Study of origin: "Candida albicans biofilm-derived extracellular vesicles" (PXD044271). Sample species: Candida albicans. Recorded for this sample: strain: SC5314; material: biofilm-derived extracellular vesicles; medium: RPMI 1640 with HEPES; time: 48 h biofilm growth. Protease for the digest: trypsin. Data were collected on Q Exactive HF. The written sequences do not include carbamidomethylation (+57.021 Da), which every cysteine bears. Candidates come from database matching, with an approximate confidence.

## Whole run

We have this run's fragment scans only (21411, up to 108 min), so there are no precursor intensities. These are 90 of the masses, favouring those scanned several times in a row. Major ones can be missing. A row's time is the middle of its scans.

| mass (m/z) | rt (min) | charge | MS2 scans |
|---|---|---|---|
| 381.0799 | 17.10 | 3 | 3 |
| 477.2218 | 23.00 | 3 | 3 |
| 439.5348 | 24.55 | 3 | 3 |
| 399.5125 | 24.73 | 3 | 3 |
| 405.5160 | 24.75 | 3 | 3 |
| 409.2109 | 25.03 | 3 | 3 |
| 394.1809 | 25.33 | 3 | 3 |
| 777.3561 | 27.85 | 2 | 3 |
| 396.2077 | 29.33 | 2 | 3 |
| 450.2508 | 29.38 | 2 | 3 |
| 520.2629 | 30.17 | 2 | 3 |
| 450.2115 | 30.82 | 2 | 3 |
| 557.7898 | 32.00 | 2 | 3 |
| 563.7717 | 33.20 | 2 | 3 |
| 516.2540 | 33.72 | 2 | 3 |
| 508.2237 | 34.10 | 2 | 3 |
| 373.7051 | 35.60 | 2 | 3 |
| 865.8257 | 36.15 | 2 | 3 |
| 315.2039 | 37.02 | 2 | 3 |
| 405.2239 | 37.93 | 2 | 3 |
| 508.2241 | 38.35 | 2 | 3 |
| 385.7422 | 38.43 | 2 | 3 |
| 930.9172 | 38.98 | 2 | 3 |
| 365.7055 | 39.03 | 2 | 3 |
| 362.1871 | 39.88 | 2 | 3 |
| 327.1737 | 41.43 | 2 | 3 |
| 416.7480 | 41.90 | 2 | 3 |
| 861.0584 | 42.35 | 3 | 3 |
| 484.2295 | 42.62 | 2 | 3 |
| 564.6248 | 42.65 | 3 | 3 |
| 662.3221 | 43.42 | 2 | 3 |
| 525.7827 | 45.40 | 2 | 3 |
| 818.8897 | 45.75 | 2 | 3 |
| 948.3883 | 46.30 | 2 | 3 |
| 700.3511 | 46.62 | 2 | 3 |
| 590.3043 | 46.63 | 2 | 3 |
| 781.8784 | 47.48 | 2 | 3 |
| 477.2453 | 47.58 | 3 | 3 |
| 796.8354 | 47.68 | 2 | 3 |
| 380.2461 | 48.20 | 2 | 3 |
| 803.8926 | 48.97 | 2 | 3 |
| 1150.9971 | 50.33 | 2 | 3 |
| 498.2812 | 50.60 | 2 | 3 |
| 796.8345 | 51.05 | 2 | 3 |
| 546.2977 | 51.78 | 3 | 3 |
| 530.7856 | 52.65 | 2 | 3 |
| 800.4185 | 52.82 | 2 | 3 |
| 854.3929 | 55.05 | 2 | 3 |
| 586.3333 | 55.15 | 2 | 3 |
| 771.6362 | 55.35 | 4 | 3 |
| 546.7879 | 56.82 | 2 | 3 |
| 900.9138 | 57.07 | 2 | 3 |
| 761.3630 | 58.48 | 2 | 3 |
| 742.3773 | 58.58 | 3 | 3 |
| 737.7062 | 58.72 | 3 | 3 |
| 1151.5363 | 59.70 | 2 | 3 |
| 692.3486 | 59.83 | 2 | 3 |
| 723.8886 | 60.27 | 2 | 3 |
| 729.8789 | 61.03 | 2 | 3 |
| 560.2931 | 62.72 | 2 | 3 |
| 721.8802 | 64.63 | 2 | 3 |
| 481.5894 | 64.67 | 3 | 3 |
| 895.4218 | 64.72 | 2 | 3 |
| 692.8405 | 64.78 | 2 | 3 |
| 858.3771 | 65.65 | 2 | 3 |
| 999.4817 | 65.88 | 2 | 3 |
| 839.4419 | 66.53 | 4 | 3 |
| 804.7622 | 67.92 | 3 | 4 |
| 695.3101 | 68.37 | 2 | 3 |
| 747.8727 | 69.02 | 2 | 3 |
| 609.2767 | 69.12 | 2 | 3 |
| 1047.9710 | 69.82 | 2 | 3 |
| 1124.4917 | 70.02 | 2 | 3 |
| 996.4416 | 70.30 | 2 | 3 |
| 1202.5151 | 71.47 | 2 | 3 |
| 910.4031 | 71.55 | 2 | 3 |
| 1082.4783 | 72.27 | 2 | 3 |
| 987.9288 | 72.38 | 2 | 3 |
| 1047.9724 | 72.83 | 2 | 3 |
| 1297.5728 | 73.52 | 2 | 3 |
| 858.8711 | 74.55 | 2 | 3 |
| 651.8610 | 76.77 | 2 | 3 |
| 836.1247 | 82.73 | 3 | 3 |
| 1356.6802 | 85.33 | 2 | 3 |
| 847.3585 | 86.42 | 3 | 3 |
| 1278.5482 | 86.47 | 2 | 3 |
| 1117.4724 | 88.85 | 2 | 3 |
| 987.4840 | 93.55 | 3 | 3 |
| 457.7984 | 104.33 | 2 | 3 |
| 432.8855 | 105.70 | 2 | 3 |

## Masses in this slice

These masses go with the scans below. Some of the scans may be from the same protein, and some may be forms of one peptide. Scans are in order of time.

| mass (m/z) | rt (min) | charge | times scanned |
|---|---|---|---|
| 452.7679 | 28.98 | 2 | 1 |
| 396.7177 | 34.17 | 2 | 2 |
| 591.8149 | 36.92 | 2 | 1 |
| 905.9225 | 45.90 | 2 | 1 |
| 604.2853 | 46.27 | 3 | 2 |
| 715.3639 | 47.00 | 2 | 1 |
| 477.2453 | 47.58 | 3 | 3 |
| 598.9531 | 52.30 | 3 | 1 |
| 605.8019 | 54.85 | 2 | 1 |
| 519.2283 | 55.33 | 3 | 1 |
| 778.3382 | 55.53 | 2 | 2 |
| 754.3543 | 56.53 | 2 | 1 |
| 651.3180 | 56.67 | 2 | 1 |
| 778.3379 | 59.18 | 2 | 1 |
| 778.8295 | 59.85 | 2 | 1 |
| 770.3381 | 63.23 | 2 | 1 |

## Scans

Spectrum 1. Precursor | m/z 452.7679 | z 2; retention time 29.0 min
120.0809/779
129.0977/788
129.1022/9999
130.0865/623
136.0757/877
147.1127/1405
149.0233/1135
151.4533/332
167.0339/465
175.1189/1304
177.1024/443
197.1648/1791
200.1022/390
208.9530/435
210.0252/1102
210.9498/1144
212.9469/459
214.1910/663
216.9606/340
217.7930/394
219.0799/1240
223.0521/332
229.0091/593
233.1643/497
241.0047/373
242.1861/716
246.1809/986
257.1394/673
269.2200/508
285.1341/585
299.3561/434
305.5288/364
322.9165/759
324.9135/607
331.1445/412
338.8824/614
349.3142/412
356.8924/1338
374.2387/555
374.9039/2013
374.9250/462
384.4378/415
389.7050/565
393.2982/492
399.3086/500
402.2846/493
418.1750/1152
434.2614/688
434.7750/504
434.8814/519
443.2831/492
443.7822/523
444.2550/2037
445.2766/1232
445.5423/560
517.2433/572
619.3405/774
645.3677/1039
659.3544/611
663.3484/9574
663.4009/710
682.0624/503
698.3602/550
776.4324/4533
Candidate: KISMAQVK - very high, 99%
Peak assignments: 129.1022: y1-H2O+, 130.0865: y1-NH3+, 147.1127: y1+, 214.1910: a2+, 242.1861: b2+, 246.1809: y2+, 331.1445: internal MAQ, 374.2387: y3+, 418.1750: internal SMAQ, 444.2550: p-NH3++, 445.2766: y4+, 659.3544: b6+, 663.3484: y6+, 776.4324: y7+

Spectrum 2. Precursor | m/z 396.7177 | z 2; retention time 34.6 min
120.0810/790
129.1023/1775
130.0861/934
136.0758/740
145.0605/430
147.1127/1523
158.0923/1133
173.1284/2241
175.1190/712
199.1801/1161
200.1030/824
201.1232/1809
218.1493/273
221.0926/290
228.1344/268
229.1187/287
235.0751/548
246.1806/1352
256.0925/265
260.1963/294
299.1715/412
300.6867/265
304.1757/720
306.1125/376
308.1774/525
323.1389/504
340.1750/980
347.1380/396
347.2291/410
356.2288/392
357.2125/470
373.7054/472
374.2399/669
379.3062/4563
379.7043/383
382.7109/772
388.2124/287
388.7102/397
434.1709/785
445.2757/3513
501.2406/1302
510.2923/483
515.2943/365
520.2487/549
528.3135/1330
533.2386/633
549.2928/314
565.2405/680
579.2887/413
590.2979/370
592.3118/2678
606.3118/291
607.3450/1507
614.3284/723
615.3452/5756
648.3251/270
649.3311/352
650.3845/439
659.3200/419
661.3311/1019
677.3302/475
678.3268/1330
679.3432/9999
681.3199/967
Against scan 1, the neutral mass is about 112.10 Da lighter. The peaks in common include that scan's y1+, y2+, y3+ and y4+.
Candidate: ISM(ox)AQVK - very high, 98%
Peak assignments: 129.1023: y1-H2O+, 130.0861: y1-NH3+, 147.1127: y1+, 173.1284: a2+, 200.1030: internal AQ, 201.1232: b2+, 228.1344: internal QV, 235.0751: internal SM(ox), 246.1806: y2+, 299.1715: internal AQV, 306.1125: internal SM(ox)A, 308.1774: y6-CH4SO++, 340.1750: y6++, 347.1380: internal M(ox)AQ, 356.2288: y3-H2O+, 357.2125: y3-NH3+, 374.2399: y3+, 434.1709: internal SM(ox)AQ, 445.2757: y4+, 528.3135: y5-CH4SO+, 592.3118: y5+, 615.3452: y6-CH4SO+, 661.3311: y6-H2O+, 679.3432: y6+

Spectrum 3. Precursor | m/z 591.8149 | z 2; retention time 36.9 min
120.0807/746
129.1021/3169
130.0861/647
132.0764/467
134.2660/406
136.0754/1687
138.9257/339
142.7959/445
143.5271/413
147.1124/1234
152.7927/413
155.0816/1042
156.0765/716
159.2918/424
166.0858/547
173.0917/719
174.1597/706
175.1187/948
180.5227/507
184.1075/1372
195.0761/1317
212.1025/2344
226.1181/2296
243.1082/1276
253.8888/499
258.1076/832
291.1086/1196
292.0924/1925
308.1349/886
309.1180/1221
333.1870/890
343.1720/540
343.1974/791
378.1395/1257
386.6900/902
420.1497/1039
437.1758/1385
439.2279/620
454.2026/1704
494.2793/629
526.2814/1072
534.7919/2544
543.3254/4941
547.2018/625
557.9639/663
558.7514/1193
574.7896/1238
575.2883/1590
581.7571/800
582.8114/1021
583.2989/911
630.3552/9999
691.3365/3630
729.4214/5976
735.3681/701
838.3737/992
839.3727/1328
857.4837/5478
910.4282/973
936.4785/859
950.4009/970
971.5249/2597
Candidate: NPNQVSPLSAR - very high, 99%
Peak assignments: 175.1187: y1+, 184.1075: a2+, 195.0761: b2-NH3+, 212.1025: b2+, 243.1082: internal NQ, 308.1349: b3-H2O+, 309.1180: b3-NH3+, 333.1870: y3+, 437.1758: b4-NH3+, 439.2279: internal PNQV, 454.2026: b4+, 526.2814: y10-NH3++, 534.7919: y10++, 543.3254: y5+, 582.8114: p-H2O++, 583.2989: p-NH3++, 630.3552: y6+, 729.4214: y7+, 857.4837: y8+, 971.5249: y9+

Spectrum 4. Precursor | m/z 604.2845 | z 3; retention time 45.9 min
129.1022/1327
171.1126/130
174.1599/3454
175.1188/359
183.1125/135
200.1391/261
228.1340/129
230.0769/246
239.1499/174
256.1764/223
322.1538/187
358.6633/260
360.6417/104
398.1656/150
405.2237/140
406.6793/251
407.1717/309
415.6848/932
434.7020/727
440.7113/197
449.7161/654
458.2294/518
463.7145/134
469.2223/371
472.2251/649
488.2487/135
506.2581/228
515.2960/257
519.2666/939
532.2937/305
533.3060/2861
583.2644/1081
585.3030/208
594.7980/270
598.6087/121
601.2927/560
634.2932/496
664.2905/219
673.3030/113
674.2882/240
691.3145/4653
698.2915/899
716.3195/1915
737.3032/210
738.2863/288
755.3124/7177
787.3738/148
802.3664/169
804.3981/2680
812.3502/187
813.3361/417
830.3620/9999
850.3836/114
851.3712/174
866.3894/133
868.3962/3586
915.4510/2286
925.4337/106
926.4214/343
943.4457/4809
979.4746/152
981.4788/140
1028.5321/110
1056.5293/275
Candidate: VRESEDNILGDNFM(ox)R - very high, 99%
Peak assignments: 171.1126: internal LG, 175.1188: y1+, 200.1391: internal NI-CO, 228.1340: internal NI, 230.0769: internal DN, 239.1499: b2-NH3+, 256.1764: b2+, 322.1538: y2+, 358.6633: b6++, 405.2237: y3-CH4SO+, 406.6793: b7-H2O++, 407.1717: b7-NH3++, 415.6848: b7++, 434.7020: y7++, 463.7145: b8-NH3++, 469.2223: y3+, 472.2251: b8++, 519.2666: y4-CH4SO+, 583.2644: y4+, 598.6087: p-NH3+++, 601.2927: b5+, 634.2932: y5-CH4SO+, 691.3145: y6-CH4SO+, 698.2915: y5+, 716.3195: b6+, 737.3032: y6-H2O+, 738.2863: y6-NH3+, 755.3124: y6+, 802.3664: a7+, 804.3981: y7-CH4SO+, 812.3502: b7-H2O+, 813.3361: b7-NH3+, 830.3620: b7+, 850.3836: y7-H2O+, 851.3712: y7-NH3+, 868.3962: y7+, 915.4510: a8+, 925.4337: b8-H2O+, 926.4214: b8-NH3+, 943.4457: b8+, 981.4788: y8+, 1028.5321: a9+, 1056.5293: b9+

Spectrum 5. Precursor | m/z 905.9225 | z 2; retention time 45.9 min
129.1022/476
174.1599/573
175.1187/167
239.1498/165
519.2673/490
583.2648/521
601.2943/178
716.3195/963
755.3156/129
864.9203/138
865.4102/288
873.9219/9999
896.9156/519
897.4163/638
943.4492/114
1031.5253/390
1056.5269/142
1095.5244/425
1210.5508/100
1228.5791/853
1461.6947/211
The same neutral mass as scan 4, in a different charge state and at about the same time. Recurring here: scan 4's b5+, b6+, b8+, b9+, y1+, y4+ and y6+.
Candidate: VRESEDNILGDNFM(ox)R - high, 90%
Peak assignments: 175.1187: y1+, 239.1498: b2-NH3+, 519.2673: y4-CH4SO+, 583.2648: y4+, 601.2943: b5+, 716.3195: b6+, 755.3156: y6+, 873.9219: p-CH4SO++, 896.9156: p-H2O++, 897.4163: p-NH3++, 943.4492: b8+, 1031.5253: y9-CH4SO+, 1056.5269: b9+, 1095.5244: y9+, 1210.5508: y10+, 1228.5791: b11+

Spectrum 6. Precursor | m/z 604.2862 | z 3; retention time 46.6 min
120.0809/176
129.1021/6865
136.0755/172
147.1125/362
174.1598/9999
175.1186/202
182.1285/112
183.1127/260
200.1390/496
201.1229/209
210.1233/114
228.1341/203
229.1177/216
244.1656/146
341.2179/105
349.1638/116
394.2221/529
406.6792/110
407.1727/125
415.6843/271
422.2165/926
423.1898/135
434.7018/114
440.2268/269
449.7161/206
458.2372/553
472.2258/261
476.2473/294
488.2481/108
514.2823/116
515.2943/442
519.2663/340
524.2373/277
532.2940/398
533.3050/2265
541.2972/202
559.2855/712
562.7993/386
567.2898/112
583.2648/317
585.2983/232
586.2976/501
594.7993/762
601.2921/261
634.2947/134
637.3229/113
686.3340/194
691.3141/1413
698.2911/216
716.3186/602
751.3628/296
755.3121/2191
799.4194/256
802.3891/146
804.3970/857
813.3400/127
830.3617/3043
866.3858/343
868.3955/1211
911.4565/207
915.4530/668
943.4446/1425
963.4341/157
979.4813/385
Same precursor as scan 4. Shared peaks include that scan's b8+, b8++, y1+, y4+, y5+, y6+, y7+ and y7++.
Candidate: VRESEDNILGDNFM(ox)R - very high, 99%
Peak assignments: 175.1186: y1+, 341.2179: internal NIL, 406.6792: b7-H2O++, 407.1727: b7-NH3++, 415.6843: b7++, 434.7018: y7++, 472.2258: b8++, 519.2663: y4-CH4SO+, 583.2648: y4+, 601.2921: b5+, 634.2947: y5-CH4SO+, 691.3141: y6-CH4SO+, 698.2911: y5+, 716.3186: b6+, 755.3121: y6+, 804.3970: y7-CH4SO+, 813.3400: b7-NH3+, 830.3617: b7+, 868.3955: y7+, 915.4530: a8+, 943.4446: b8+

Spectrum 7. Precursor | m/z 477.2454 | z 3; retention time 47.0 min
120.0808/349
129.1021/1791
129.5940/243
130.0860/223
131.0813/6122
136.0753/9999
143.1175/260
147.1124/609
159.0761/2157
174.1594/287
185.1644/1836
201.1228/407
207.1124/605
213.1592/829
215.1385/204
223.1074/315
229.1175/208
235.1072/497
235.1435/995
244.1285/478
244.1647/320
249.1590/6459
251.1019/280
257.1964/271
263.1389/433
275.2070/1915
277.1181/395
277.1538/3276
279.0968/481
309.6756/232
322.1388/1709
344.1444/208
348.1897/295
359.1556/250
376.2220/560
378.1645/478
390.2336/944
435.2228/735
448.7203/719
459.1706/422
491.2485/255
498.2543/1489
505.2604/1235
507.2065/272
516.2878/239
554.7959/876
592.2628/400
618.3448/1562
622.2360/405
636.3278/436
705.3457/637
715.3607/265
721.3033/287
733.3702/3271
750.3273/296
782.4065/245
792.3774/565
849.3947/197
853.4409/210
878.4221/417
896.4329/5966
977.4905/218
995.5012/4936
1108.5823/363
Candidate: SAYIVYDLDDKK - very high, 99%
Peak assignments: 129.1021: y1-H2O+, 129.5940: y2-NH3++, 130.0860: y1-NH3+, 131.0813: a2+, 136.0753: immonium Y, 147.1124: y1+, 159.0761: b2+, 185.1644: internal IV-CO, 201.1228: internal DL-CO, 207.1124: internal AY-CO, 213.1592: internal IV, 229.1175: internal DL, 235.1072: internal AY, 235.1435: internal VY-CO, 244.1285: y4-H2O++, 249.1590: internal YI-CO, 251.1019: internal YD-CO, 257.1964: y2-H2O+, 263.1389: internal VY, 275.2070: y2+, 277.1538: internal YI, 279.0968: internal YD, 309.6756: y5++, 322.1388: b3+, 344.1444: internal DLD, 348.1897: internal AYI, 359.1556: internal DDK, 376.2220: internal YIV, 378.1645: internal VYD, 390.2336: y3+, 435.2228: b4+, 448.7203: y7++, 459.1706: internal DLDD, 491.2485: internal IVYD, 498.2543: y8++, 505.2604: y4+, 507.2065: internal YDLD, 554.7959: y9++, 618.3448: y5+, 636.3278: y10++, 715.3607: y6-H2O+, 733.3702: y6+, 878.4221: y7-H2O+, 896.4329: y7+, 977.4905: y8-H2O+, 995.5012: y8+, 1108.5823: y9+

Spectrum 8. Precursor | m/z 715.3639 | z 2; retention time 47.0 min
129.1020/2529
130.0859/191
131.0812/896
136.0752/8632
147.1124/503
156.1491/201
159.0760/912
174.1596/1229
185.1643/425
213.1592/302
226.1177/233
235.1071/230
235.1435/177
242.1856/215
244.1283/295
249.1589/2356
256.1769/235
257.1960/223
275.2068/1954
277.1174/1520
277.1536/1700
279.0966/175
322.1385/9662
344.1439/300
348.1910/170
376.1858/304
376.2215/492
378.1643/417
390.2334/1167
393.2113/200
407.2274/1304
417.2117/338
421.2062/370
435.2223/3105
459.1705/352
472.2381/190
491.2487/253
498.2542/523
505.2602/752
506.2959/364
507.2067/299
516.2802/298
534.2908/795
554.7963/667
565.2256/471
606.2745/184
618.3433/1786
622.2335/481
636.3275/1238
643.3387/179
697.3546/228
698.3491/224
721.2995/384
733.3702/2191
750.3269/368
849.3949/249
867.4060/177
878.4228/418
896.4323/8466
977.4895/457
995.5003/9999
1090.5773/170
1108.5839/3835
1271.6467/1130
Same neutral mass as scan 7, at another charge and at about the same time. The peaks in common include scan 7's y5+, y6+, y7+, y8+, y8++, y9+, y9++ and y10++.
Candidate: SAYIVYDLDDKK - very high, 99%
Peak assignments: 129.1020: y1-H2O+, 130.0859: y1-NH3+, 131.0812: a2+, 136.0752: immonium Y, 147.1124: y1+, 159.0760: b2+, 185.1643: internal IV-CO, 213.1592: internal IV, 235.1071: internal AY, 244.1283: internal DK, 249.1589: internal YI-CO, 257.1960: y2-H2O+, 275.2068: y2+, 277.1536: internal YI, 279.0966: internal YD, 322.1385: b3+, 344.1439: internal DLD, 348.1910: internal AYI, 376.2215: internal YIV, 378.1643: internal VYD, 390.2334: y3+, 407.2274: a4+, 417.2117: b4-H2O+, 435.2223: b4+, 459.1705: internal DLDD, 472.2381: internal LDDK, 491.2487: internal IVYD, 498.2542: y8++, 505.2602: y4+, 506.2959: a5+, 507.2067: internal YDLD, 516.2802: b5-H2O+, 534.2908: b5+, 554.7963: y9++, 618.3433: y5+, 636.3275: y10++, 697.3546: b6+, 733.3702: y6+, 878.4228: y7-H2O+, 896.4323: y7+, 977.4895: y8-H2O+, 995.5003: y8+, 1090.5773: y9-H2O+, 1108.5839: y9+, 1271.6467: y10+

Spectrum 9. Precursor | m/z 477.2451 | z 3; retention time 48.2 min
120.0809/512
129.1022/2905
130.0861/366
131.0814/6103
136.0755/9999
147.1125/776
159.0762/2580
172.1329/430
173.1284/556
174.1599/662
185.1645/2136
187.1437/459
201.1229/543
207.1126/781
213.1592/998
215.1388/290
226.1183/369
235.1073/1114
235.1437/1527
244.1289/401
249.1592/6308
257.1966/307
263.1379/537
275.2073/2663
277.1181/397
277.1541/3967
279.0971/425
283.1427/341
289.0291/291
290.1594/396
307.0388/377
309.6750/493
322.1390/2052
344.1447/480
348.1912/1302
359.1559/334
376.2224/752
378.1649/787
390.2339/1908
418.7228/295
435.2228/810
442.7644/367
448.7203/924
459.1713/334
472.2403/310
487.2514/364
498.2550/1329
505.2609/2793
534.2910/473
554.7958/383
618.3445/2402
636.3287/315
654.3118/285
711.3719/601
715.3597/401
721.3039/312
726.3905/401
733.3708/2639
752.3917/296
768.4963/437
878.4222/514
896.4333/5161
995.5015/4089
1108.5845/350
Same neutral mass as scan 8, at another charge. Shared peaks include that scan's y5+, y6+, y7+, y8+, y8++, y9+, y9++ and y10++.
Candidate: SAYIVYDLDDKK - very high, 99%
Peak assignments: 129.1022: y1-H2O+, 130.0861: y1-NH3+, 131.0814: a2+, 136.0755: immonium Y, 147.1125: y1+, 159.0762: b2+, 185.1645: internal IV-CO, 207.1126: internal AY-CO, 213.1592: internal IV, 235.1073: internal AY, 235.1437: internal VY-CO, 244.1289: y4-H2O++, 249.1592: internal YI-CO, 257.1966: y2-H2O+, 263.1379: internal VY, 275.2073: y2+, 277.1541: internal YI, 279.0971: internal YD, 309.6750: y5++, 322.1390: b3+, 344.1447: internal DLD, 348.1912: internal AYI, 359.1559: internal DDK, 376.2224: internal YIV, 378.1649: internal VYD, 390.2339: y3+, 435.2228: b4+, 448.7203: y7++, 459.1713: internal DLDD, 472.2403: internal LDDK, 487.2514: y4-H2O+, 498.2550: y8++, 505.2609: y4+, 534.2910: b5+, 554.7958: y9++, 618.3445: y5+, 636.3287: y10++, 715.3597: y6-H2O+, 733.3708: y6+, 878.4222: y7-H2O+, 896.4333: y7+, 995.5015: y8+, 1108.5845: y9+

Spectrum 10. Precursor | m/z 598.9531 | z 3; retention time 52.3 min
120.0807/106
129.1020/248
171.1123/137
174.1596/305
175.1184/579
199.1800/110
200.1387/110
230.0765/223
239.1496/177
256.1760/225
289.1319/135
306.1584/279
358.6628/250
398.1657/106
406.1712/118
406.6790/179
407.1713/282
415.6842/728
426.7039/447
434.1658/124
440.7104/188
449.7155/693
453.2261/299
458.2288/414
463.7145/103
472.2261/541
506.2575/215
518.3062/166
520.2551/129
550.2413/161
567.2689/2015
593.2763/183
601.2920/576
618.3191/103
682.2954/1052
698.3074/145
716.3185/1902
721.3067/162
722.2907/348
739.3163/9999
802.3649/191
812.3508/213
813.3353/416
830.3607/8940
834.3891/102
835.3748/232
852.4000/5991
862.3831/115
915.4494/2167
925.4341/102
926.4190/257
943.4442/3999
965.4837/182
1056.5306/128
Compared with scan 5, this peptide measures about 15.99 Da lighter. The peaks in common include that scan's b5+, b6+, b8+, b9+ and y1+. Shifted by that mass: scan 5's y4+ to 567.2689, y6+ to 739.3163.
Candidate: VRESEDNILGDNFMR - very high, 99%
Peak assignments: 120.0807: b2-NH3++, 171.1123: internal LG, 175.1184: y1+, 230.0765: internal DN, 239.1496: b2-NH3+, 256.1760: b2+, 289.1319: y2-NH3+, 306.1584: y2+, 358.6628: b6++, 406.6790: b7-H2O++, 407.1713: b7-NH3++, 415.6842: b7++, 426.7039: y7++, 434.1658: internal GDNF, 453.2261: y3+, 463.7145: b8-NH3++, 472.2261: b8++, 520.2551: b9-NH3++, 550.2413: y4-NH3+, 567.2689: y4+, 593.2763: p-NH3+++, 601.2920: b5+, 682.2954: y5+, 698.3074: b6-H2O+, 716.3185: b6+, 721.3067: y6-H2O+, 722.2907: y6-NH3+, 739.3163: y6+, 802.3649: a7+, 812.3508: b7-H2O+, 813.3353: b7-NH3+, 830.3607: b7+, 834.3891: y7-H2O+, 835.3748: y7-NH3+, 852.4000: y7+, 915.4494: a8+, 925.4341: b8-H2O+, 926.4190: b8-NH3+, 943.4442: b8+, 965.4837: y8+, 1056.5306: b9+

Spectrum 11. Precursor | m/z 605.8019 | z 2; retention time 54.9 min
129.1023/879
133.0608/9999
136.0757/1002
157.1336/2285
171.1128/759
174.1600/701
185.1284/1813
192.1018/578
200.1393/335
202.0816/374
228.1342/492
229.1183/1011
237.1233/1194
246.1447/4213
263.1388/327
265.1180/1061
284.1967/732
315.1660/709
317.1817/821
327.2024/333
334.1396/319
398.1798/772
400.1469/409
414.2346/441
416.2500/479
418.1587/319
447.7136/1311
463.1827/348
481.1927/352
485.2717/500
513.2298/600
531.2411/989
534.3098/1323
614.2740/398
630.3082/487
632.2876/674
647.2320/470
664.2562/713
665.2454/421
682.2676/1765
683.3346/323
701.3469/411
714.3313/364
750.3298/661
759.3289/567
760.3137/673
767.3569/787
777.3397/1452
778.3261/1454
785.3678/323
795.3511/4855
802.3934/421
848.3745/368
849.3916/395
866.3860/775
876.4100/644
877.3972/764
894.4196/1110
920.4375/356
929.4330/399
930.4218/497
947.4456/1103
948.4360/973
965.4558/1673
Candidate: YTSESNIVAIN - very high, 99%
Peak assignments: 133.0608: y1+, 136.0757: immonium Y, 157.1336: internal AI-CO, 171.1128: internal VA, 185.1284: internal AI, 202.0816: internal SN, 228.1342: y2-H2O+, 229.1183: y2-NH3+, 237.1233: a2+, 246.1447: y2+, 265.1180: b2+, 284.1967: internal IVA, 315.1660: internal SNI, 317.1817: y3+, 327.2024: internal NIV, 334.1396: b3-H2O+, 414.2346: internal SNIV, 416.2500: y4+, 418.1587: internal SESN, 463.1827: b4-H2O+, 481.1927: b4+, 664.2562: b6-H2O+, 665.2454: b6-NH3+, 682.2676: b6+, 767.3569: a7+, 777.3397: b7-H2O+, 778.3261: b7-NH3+, 795.3511: b7+, 876.4100: b8-H2O+, 877.3972: b8-NH3+, 894.4196: b8+, 947.4456: b9-H2O+, 948.4360: b9-NH3+, 965.4558: b9+

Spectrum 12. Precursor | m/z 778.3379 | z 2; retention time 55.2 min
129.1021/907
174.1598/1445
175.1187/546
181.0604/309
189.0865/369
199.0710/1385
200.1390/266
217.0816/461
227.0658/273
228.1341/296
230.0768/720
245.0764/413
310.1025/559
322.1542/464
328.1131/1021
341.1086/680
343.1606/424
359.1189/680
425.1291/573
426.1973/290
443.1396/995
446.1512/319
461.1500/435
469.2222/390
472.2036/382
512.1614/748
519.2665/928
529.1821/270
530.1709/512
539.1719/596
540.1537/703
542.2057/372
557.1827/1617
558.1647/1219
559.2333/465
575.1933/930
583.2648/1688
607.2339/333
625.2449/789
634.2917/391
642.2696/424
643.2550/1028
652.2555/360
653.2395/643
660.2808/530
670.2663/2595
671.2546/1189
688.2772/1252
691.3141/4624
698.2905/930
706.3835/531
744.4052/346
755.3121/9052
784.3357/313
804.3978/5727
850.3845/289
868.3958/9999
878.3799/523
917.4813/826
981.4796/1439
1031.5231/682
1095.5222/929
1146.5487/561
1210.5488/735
Compared with scan 5, this peptide measures about 255.17 Da lighter. The peaks in common include that scan's y1+, y4+, y6+, y9+ and y10+. Moved by the same mass: that scan's b6+ to 461.1500 (b4+ here), b8+ to 688.2772 (b6+ here).
Candidate: ESEDNILGDNFM(ox)R - very high, 99%
Peak assignments: 175.1187: y1+, 189.0865: a2+, 199.0710: b2-H2O+, 200.1390: internal NI-CO, 217.0816: b2+, 227.0658: internal ED-H2O, 228.1341: internal NI, 230.0768: internal DN, 245.0764: internal ED, 322.1542: y2+, 328.1131: b3-H2O+, 341.1086: internal EDN-H2O, 343.1606: internal DNI, 359.1189: internal EDN, 443.1396: b4-H2O+, 446.1512: internal SEDN, 461.1500: b4+, 469.2222: y3+, 472.2036: internal EDNI, 519.2665: y4-CH4SO+, 557.1827: b5-H2O+, 558.1647: b5-NH3+, 575.1933: b5+, 583.2648: y4+, 634.2917: y5-CH4SO+, 660.2808: a6+, 670.2663: b6-H2O+, 671.2546: b6-NH3+, 688.2772: b6+, 691.3141: y6-CH4SO+, 698.2905: y5+, 755.3121: y6+, 784.3357: b7-NH3+, 804.3978: y7-CH4SO+, 850.3845: y7-H2O+, 868.3958: y7+, 917.4813: y8-CH4SO+, 981.4796: y8+, 1031.5231: y9-CH4SO+, 1095.5222: y9+, 1146.5487: y10-CH4SO+, 1210.5488: y10+

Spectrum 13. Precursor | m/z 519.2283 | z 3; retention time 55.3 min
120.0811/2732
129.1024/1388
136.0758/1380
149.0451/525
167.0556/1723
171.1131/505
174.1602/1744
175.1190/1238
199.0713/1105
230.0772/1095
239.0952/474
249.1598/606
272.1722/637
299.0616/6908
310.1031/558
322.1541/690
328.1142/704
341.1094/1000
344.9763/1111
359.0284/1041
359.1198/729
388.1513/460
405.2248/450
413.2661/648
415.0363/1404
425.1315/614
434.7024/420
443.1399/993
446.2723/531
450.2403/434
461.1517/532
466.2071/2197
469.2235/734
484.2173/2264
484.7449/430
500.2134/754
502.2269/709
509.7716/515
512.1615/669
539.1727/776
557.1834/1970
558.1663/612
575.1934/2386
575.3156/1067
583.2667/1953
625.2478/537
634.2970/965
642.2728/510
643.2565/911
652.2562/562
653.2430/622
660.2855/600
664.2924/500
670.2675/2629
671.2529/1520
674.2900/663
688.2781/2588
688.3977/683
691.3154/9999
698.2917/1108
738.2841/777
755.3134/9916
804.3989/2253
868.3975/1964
The same neutral mass as scan 12, in a different charge state and at about the same time. Recurring here: scan 12's b6+, y1+, y2+, y3+, y4+, y5+, y6+ and y7+.
Candidate: ESEDNILGDNFM(ox)R - very high, 99%
Peak assignments: 120.0811: immonium F, 171.1131: internal LG, 175.1190: y1+, 199.0713: b2-H2O+, 230.0772: internal DN, 322.1541: y2+, 328.1142: b3-H2O+, 341.1094: internal EDN-H2O, 359.1198: internal EDN, 405.2248: y3-CH4SO+, 434.7024: y7++, 443.1399: b4-H2O+, 461.1517: b4+, 469.2235: y3+, 557.1834: b5-H2O+, 558.1663: b5-NH3+, 575.1934: b5+, 583.2667: y4+, 634.2970: y5-CH4SO+, 660.2855: a6+, 670.2675: b6-H2O+, 671.2529: b6-NH3+, 688.2781: b6+, 691.3154: y6-CH4SO+, 698.2917: y5+, 738.2841: y6-NH3+, 755.3134: y6+, 804.3989: y7-CH4SO+, 868.3975: y7+

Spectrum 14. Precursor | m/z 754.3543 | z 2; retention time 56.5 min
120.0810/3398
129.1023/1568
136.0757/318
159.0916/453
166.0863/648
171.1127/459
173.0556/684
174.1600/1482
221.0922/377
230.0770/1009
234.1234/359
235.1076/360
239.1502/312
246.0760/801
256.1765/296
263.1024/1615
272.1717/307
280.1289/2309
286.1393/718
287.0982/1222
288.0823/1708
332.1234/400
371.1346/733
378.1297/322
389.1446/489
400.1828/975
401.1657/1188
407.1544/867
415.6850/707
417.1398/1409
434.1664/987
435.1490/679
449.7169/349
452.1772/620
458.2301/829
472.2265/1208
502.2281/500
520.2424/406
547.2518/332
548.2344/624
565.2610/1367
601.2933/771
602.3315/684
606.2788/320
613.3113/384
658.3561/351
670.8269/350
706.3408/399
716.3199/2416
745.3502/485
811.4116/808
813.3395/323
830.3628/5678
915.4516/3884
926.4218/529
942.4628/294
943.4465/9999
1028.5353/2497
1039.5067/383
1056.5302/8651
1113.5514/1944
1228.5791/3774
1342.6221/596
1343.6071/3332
Relative to scan 10, the neutral mass is about 287.14 Da lighter. The peaks in common include scan 10's b2+, b5+, b6+, b7+, b7++, b8+, b8++ and b9+. Moved by the same mass: that scan's y3+ to 166.0863 (y1+ here), y4+ to 280.1289 (y2+ here), y6+ to 452.1772 (y4+ here), y7+ to 565.2610 (y5+ here).
Candidate: VRESEDNILGDNF - very high, 99%
Peak assignments: 120.0810: immonium F, 166.0863: y1+, 171.1127: internal LG, 173.0556: internal GD, 230.0770: internal DN, 239.1502: b2-NH3+, 256.1765: b2+, 263.1024: y2-NH3+, 280.1289: y2+, 286.1393: internal LGD, 287.0982: internal GDN, 378.1297: y3-NH3+, 400.1828: internal LGDN, 415.6850: b7++, 434.1664: y4-H2O+, 435.1490: y4-NH3+, 452.1772: y4+, 472.2265: b8++, 502.2281: internal RESE, 547.2518: y5-H2O+, 548.2344: y5-NH3+, 565.2610: y5+, 601.2933: b5+, 606.2788: b11-NH3++, 716.3199: b6+, 745.3502: p-H2O++, 813.3395: b7-NH3+, 830.3628: b7+, 915.4516: a8+, 926.4218: b8-NH3+, 943.4465: b8+, 1028.5353: a9+, 1039.5067: b9-NH3+, 1056.5302: b9+, 1113.5514: b10+, 1228.5791: b11+, 1342.6221: b12+

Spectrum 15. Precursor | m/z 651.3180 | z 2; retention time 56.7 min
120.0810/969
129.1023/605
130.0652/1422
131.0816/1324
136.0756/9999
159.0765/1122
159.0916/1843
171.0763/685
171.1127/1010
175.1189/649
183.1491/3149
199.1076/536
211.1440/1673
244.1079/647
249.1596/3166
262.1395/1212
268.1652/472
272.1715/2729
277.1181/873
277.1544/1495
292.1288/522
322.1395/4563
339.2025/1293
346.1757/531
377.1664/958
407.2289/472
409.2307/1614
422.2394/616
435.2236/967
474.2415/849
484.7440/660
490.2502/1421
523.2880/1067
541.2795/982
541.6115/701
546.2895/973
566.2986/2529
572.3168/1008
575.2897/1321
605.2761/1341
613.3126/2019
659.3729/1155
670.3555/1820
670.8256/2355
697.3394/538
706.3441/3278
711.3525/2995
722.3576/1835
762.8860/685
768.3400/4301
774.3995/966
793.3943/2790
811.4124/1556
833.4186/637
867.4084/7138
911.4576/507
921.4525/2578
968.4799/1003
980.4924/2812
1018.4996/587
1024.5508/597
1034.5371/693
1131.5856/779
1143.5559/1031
Against scan 8, this peptide measures about 128.09 Da lighter. Shared peaks include scan 8's b2+, b3+ and b4+. Moved by the same mass: that scan's y3+ to 262.1395 (y2+ here), y4+ to 377.1664 (y3+ here), y5+ to 490.2502 (y4+ here), y6+ to 605.2761 (y5+ here), y7+ to 768.3400 (y6+ here).
Candidate: SAYIVYDLDDK - very high, 99%
Peak assignments: 129.1023: y1-H2O+, 131.0816: a2+, 136.0756: immonium Y, 159.0765: b2+, 262.1395: y2+, 322.1395: b3+, 377.1664: y3+, 407.2289: a4+, 435.2236: b4+, 490.2502: y4+, 605.2761: y5+, 768.3400: y6+, 867.4084: y7+, 980.4924: y8+, 1143.5559: y9+

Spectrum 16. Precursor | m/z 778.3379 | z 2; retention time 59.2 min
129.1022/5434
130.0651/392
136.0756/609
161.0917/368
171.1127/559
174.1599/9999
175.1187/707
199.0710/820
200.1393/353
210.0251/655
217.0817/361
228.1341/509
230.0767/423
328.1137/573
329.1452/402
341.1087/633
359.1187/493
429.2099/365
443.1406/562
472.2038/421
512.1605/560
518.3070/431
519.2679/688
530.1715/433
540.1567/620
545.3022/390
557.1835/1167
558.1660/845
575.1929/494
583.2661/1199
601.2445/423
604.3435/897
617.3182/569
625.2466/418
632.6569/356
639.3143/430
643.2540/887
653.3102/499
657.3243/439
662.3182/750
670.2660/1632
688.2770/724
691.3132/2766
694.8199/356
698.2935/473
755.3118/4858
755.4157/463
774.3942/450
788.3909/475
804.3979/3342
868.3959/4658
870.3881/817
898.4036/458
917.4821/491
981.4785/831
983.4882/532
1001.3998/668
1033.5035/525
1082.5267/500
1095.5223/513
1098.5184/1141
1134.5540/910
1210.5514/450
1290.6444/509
Same precursor as scan 12, but 4 min later. Shared peaks include that scan's y1+, y4+, y5+, y6+, y7+, y8+, y9+ and y10+.
Candidate: ESEDNILGDNFM(ox)R - very high, 99%
Peak assignments: 175.1187: y1+, 199.0710: b2-H2O+, 217.0817: b2+, 328.1137: b3-H2O+, 341.1087: internal EDN-H2O, 359.1187: internal EDN, 443.1406: b4-H2O+, 472.2038: internal EDNI, 519.2679: y4-CH4SO+, 557.1835: b5-H2O+, 558.1660: b5-NH3+, 575.1929: b5+, 583.2661: y4+, 670.2660: b6-H2O+, 688.2770: b6+, 691.3132: y6-CH4SO+, 698.2935: y5+, 755.3118: y6+, 804.3979: y7-CH4SO+, 868.3959: y7+, 917.4821: y8-CH4SO+, 981.4785: y8+, 1095.5223: y9+, 1210.5514: y10+

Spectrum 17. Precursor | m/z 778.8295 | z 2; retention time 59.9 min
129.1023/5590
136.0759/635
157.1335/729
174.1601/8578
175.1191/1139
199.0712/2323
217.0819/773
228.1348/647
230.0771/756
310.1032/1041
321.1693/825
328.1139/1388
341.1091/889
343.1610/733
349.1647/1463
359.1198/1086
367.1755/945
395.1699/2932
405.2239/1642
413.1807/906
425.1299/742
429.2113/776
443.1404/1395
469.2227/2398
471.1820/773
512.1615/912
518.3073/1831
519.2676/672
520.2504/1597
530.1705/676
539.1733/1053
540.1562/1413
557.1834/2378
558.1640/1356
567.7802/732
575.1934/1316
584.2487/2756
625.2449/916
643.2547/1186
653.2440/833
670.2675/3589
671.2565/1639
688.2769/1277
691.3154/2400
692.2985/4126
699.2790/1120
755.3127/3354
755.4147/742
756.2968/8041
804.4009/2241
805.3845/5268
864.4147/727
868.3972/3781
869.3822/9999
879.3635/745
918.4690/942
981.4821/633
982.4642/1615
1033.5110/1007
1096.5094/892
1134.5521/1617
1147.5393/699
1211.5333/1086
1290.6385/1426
Relative to scan 13, this peptide measures about 0.98 Da heavier. The peaks in common include scan 13's b5+, b6+, y1+ and y3+. Moved by the same mass: scan 13's y4+ to 584.2487, y5+ to 699.2790, y6+ to 756.2968, y7+ to 869.3822.
Candidate: ESEDNILGDN(deam)FM(ox)R - very high, 99%
Peak assignments: 175.1191: y1+, 199.0712: b2-H2O+, 217.0819: b2+, 328.1139: b3-H2O+, 341.1091: internal EDN-H2O, 343.1610: internal DNI, 359.1198: internal EDN, 405.2239: y3-CH4SO+, 443.1404: b4-H2O+, 469.2227: y3+, 520.2504: y4-CH4SO+, 557.1834: b5-H2O+, 558.1640: b5-NH3+, 575.1934: b5+, 584.2487: y4+, 670.2675: b6-H2O+, 671.2565: b6-NH3+, 688.2769: b6+, 692.2985: y6-CH4SO+, 699.2790: y5+, 756.2968: y6+, 805.3845: y7-CH4SO+, 869.3822: y7+, 918.4690: y8-CH4SO+, 982.4642: y8+, 1096.5094: y9+, 1147.5393: y10-CH4SO+, 1211.5333: y10+

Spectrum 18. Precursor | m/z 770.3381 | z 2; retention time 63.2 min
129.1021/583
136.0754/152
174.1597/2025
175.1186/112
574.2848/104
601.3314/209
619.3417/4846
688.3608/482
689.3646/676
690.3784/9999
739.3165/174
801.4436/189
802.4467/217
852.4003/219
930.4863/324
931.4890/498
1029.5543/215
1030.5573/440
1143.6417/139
Relative to scan 12, the neutral mass is about 16.00 Da lighter. Recurring here: scan 12's y1+. Moved by the same mass: scan 12's y6+ to 739.3165, y7+ to 852.4003.
Candidate: ESEDNILGDNFMR - high, 90%
Peak assignments: 175.1186: y1+, 739.3165: y6+, 852.4003: y7+
Another precursor seems to contribute: YSGSLVELPITSDR [z=2] - 688.3608: y6+, 801.4436: y7+, 930.4863: y8+, 1029.5543: y9+

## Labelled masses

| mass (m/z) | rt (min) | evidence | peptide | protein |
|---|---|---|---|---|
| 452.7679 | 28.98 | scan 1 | KISMAQVK | SAP6 (or a close relative) |
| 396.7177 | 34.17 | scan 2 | ISM(ox)AQVK | SAP6 (or a close relative) |
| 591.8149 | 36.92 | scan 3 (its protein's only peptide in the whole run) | NPNQVSPLSAR | ERG28 (rests on one peptide) |
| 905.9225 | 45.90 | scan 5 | VRESEDNILGDNFM(ox)R | SAP6 (or a close relative) |
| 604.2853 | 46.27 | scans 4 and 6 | VRESEDNILGDNFM(ox)R | SAP6 (or a close relative) |
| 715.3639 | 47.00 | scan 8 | SAYIVYDLDDKK | SAP6 |
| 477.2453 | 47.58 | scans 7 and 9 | SAYIVYDLDDKK | SAP6 |
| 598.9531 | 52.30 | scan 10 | VRESEDNILGDNFMR | SAP6 (or a close relative) |
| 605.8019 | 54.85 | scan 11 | YTSESNIVAIN | SAP6 |
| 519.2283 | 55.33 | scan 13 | ESEDNILGDNFM(ox)R | SAP6 (or a close relative) |
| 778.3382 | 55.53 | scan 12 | ESEDNILGDNFM(ox)R | SAP6 (or a close relative) |
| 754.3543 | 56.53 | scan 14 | VRESEDNILGDNF | SAP6 (or a close relative) |
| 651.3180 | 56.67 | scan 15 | SAYIVYDLDDK | SAP6 |
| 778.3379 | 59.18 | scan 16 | ESEDNILGDNFM(ox)R | SAP6 (or a close relative) |
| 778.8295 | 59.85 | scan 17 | ESEDNILGDN(deam)FM(ox)R | SAP6 (or a close relative) |
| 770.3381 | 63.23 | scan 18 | ESEDNILGDNFMR | SAP6 (or a close relative) |

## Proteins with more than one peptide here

- Scans 1, 2, 4, 5, 6, 7, 8, 9, 10, 11, 12, 13, 14, 15, 16, 17 and 18: 8 peptides of Secreted aspartic protease 6 (SAP6, P43095). These scans cover residues 374-418 of its 418 residues. 5 of the peptides could also come from a close relative.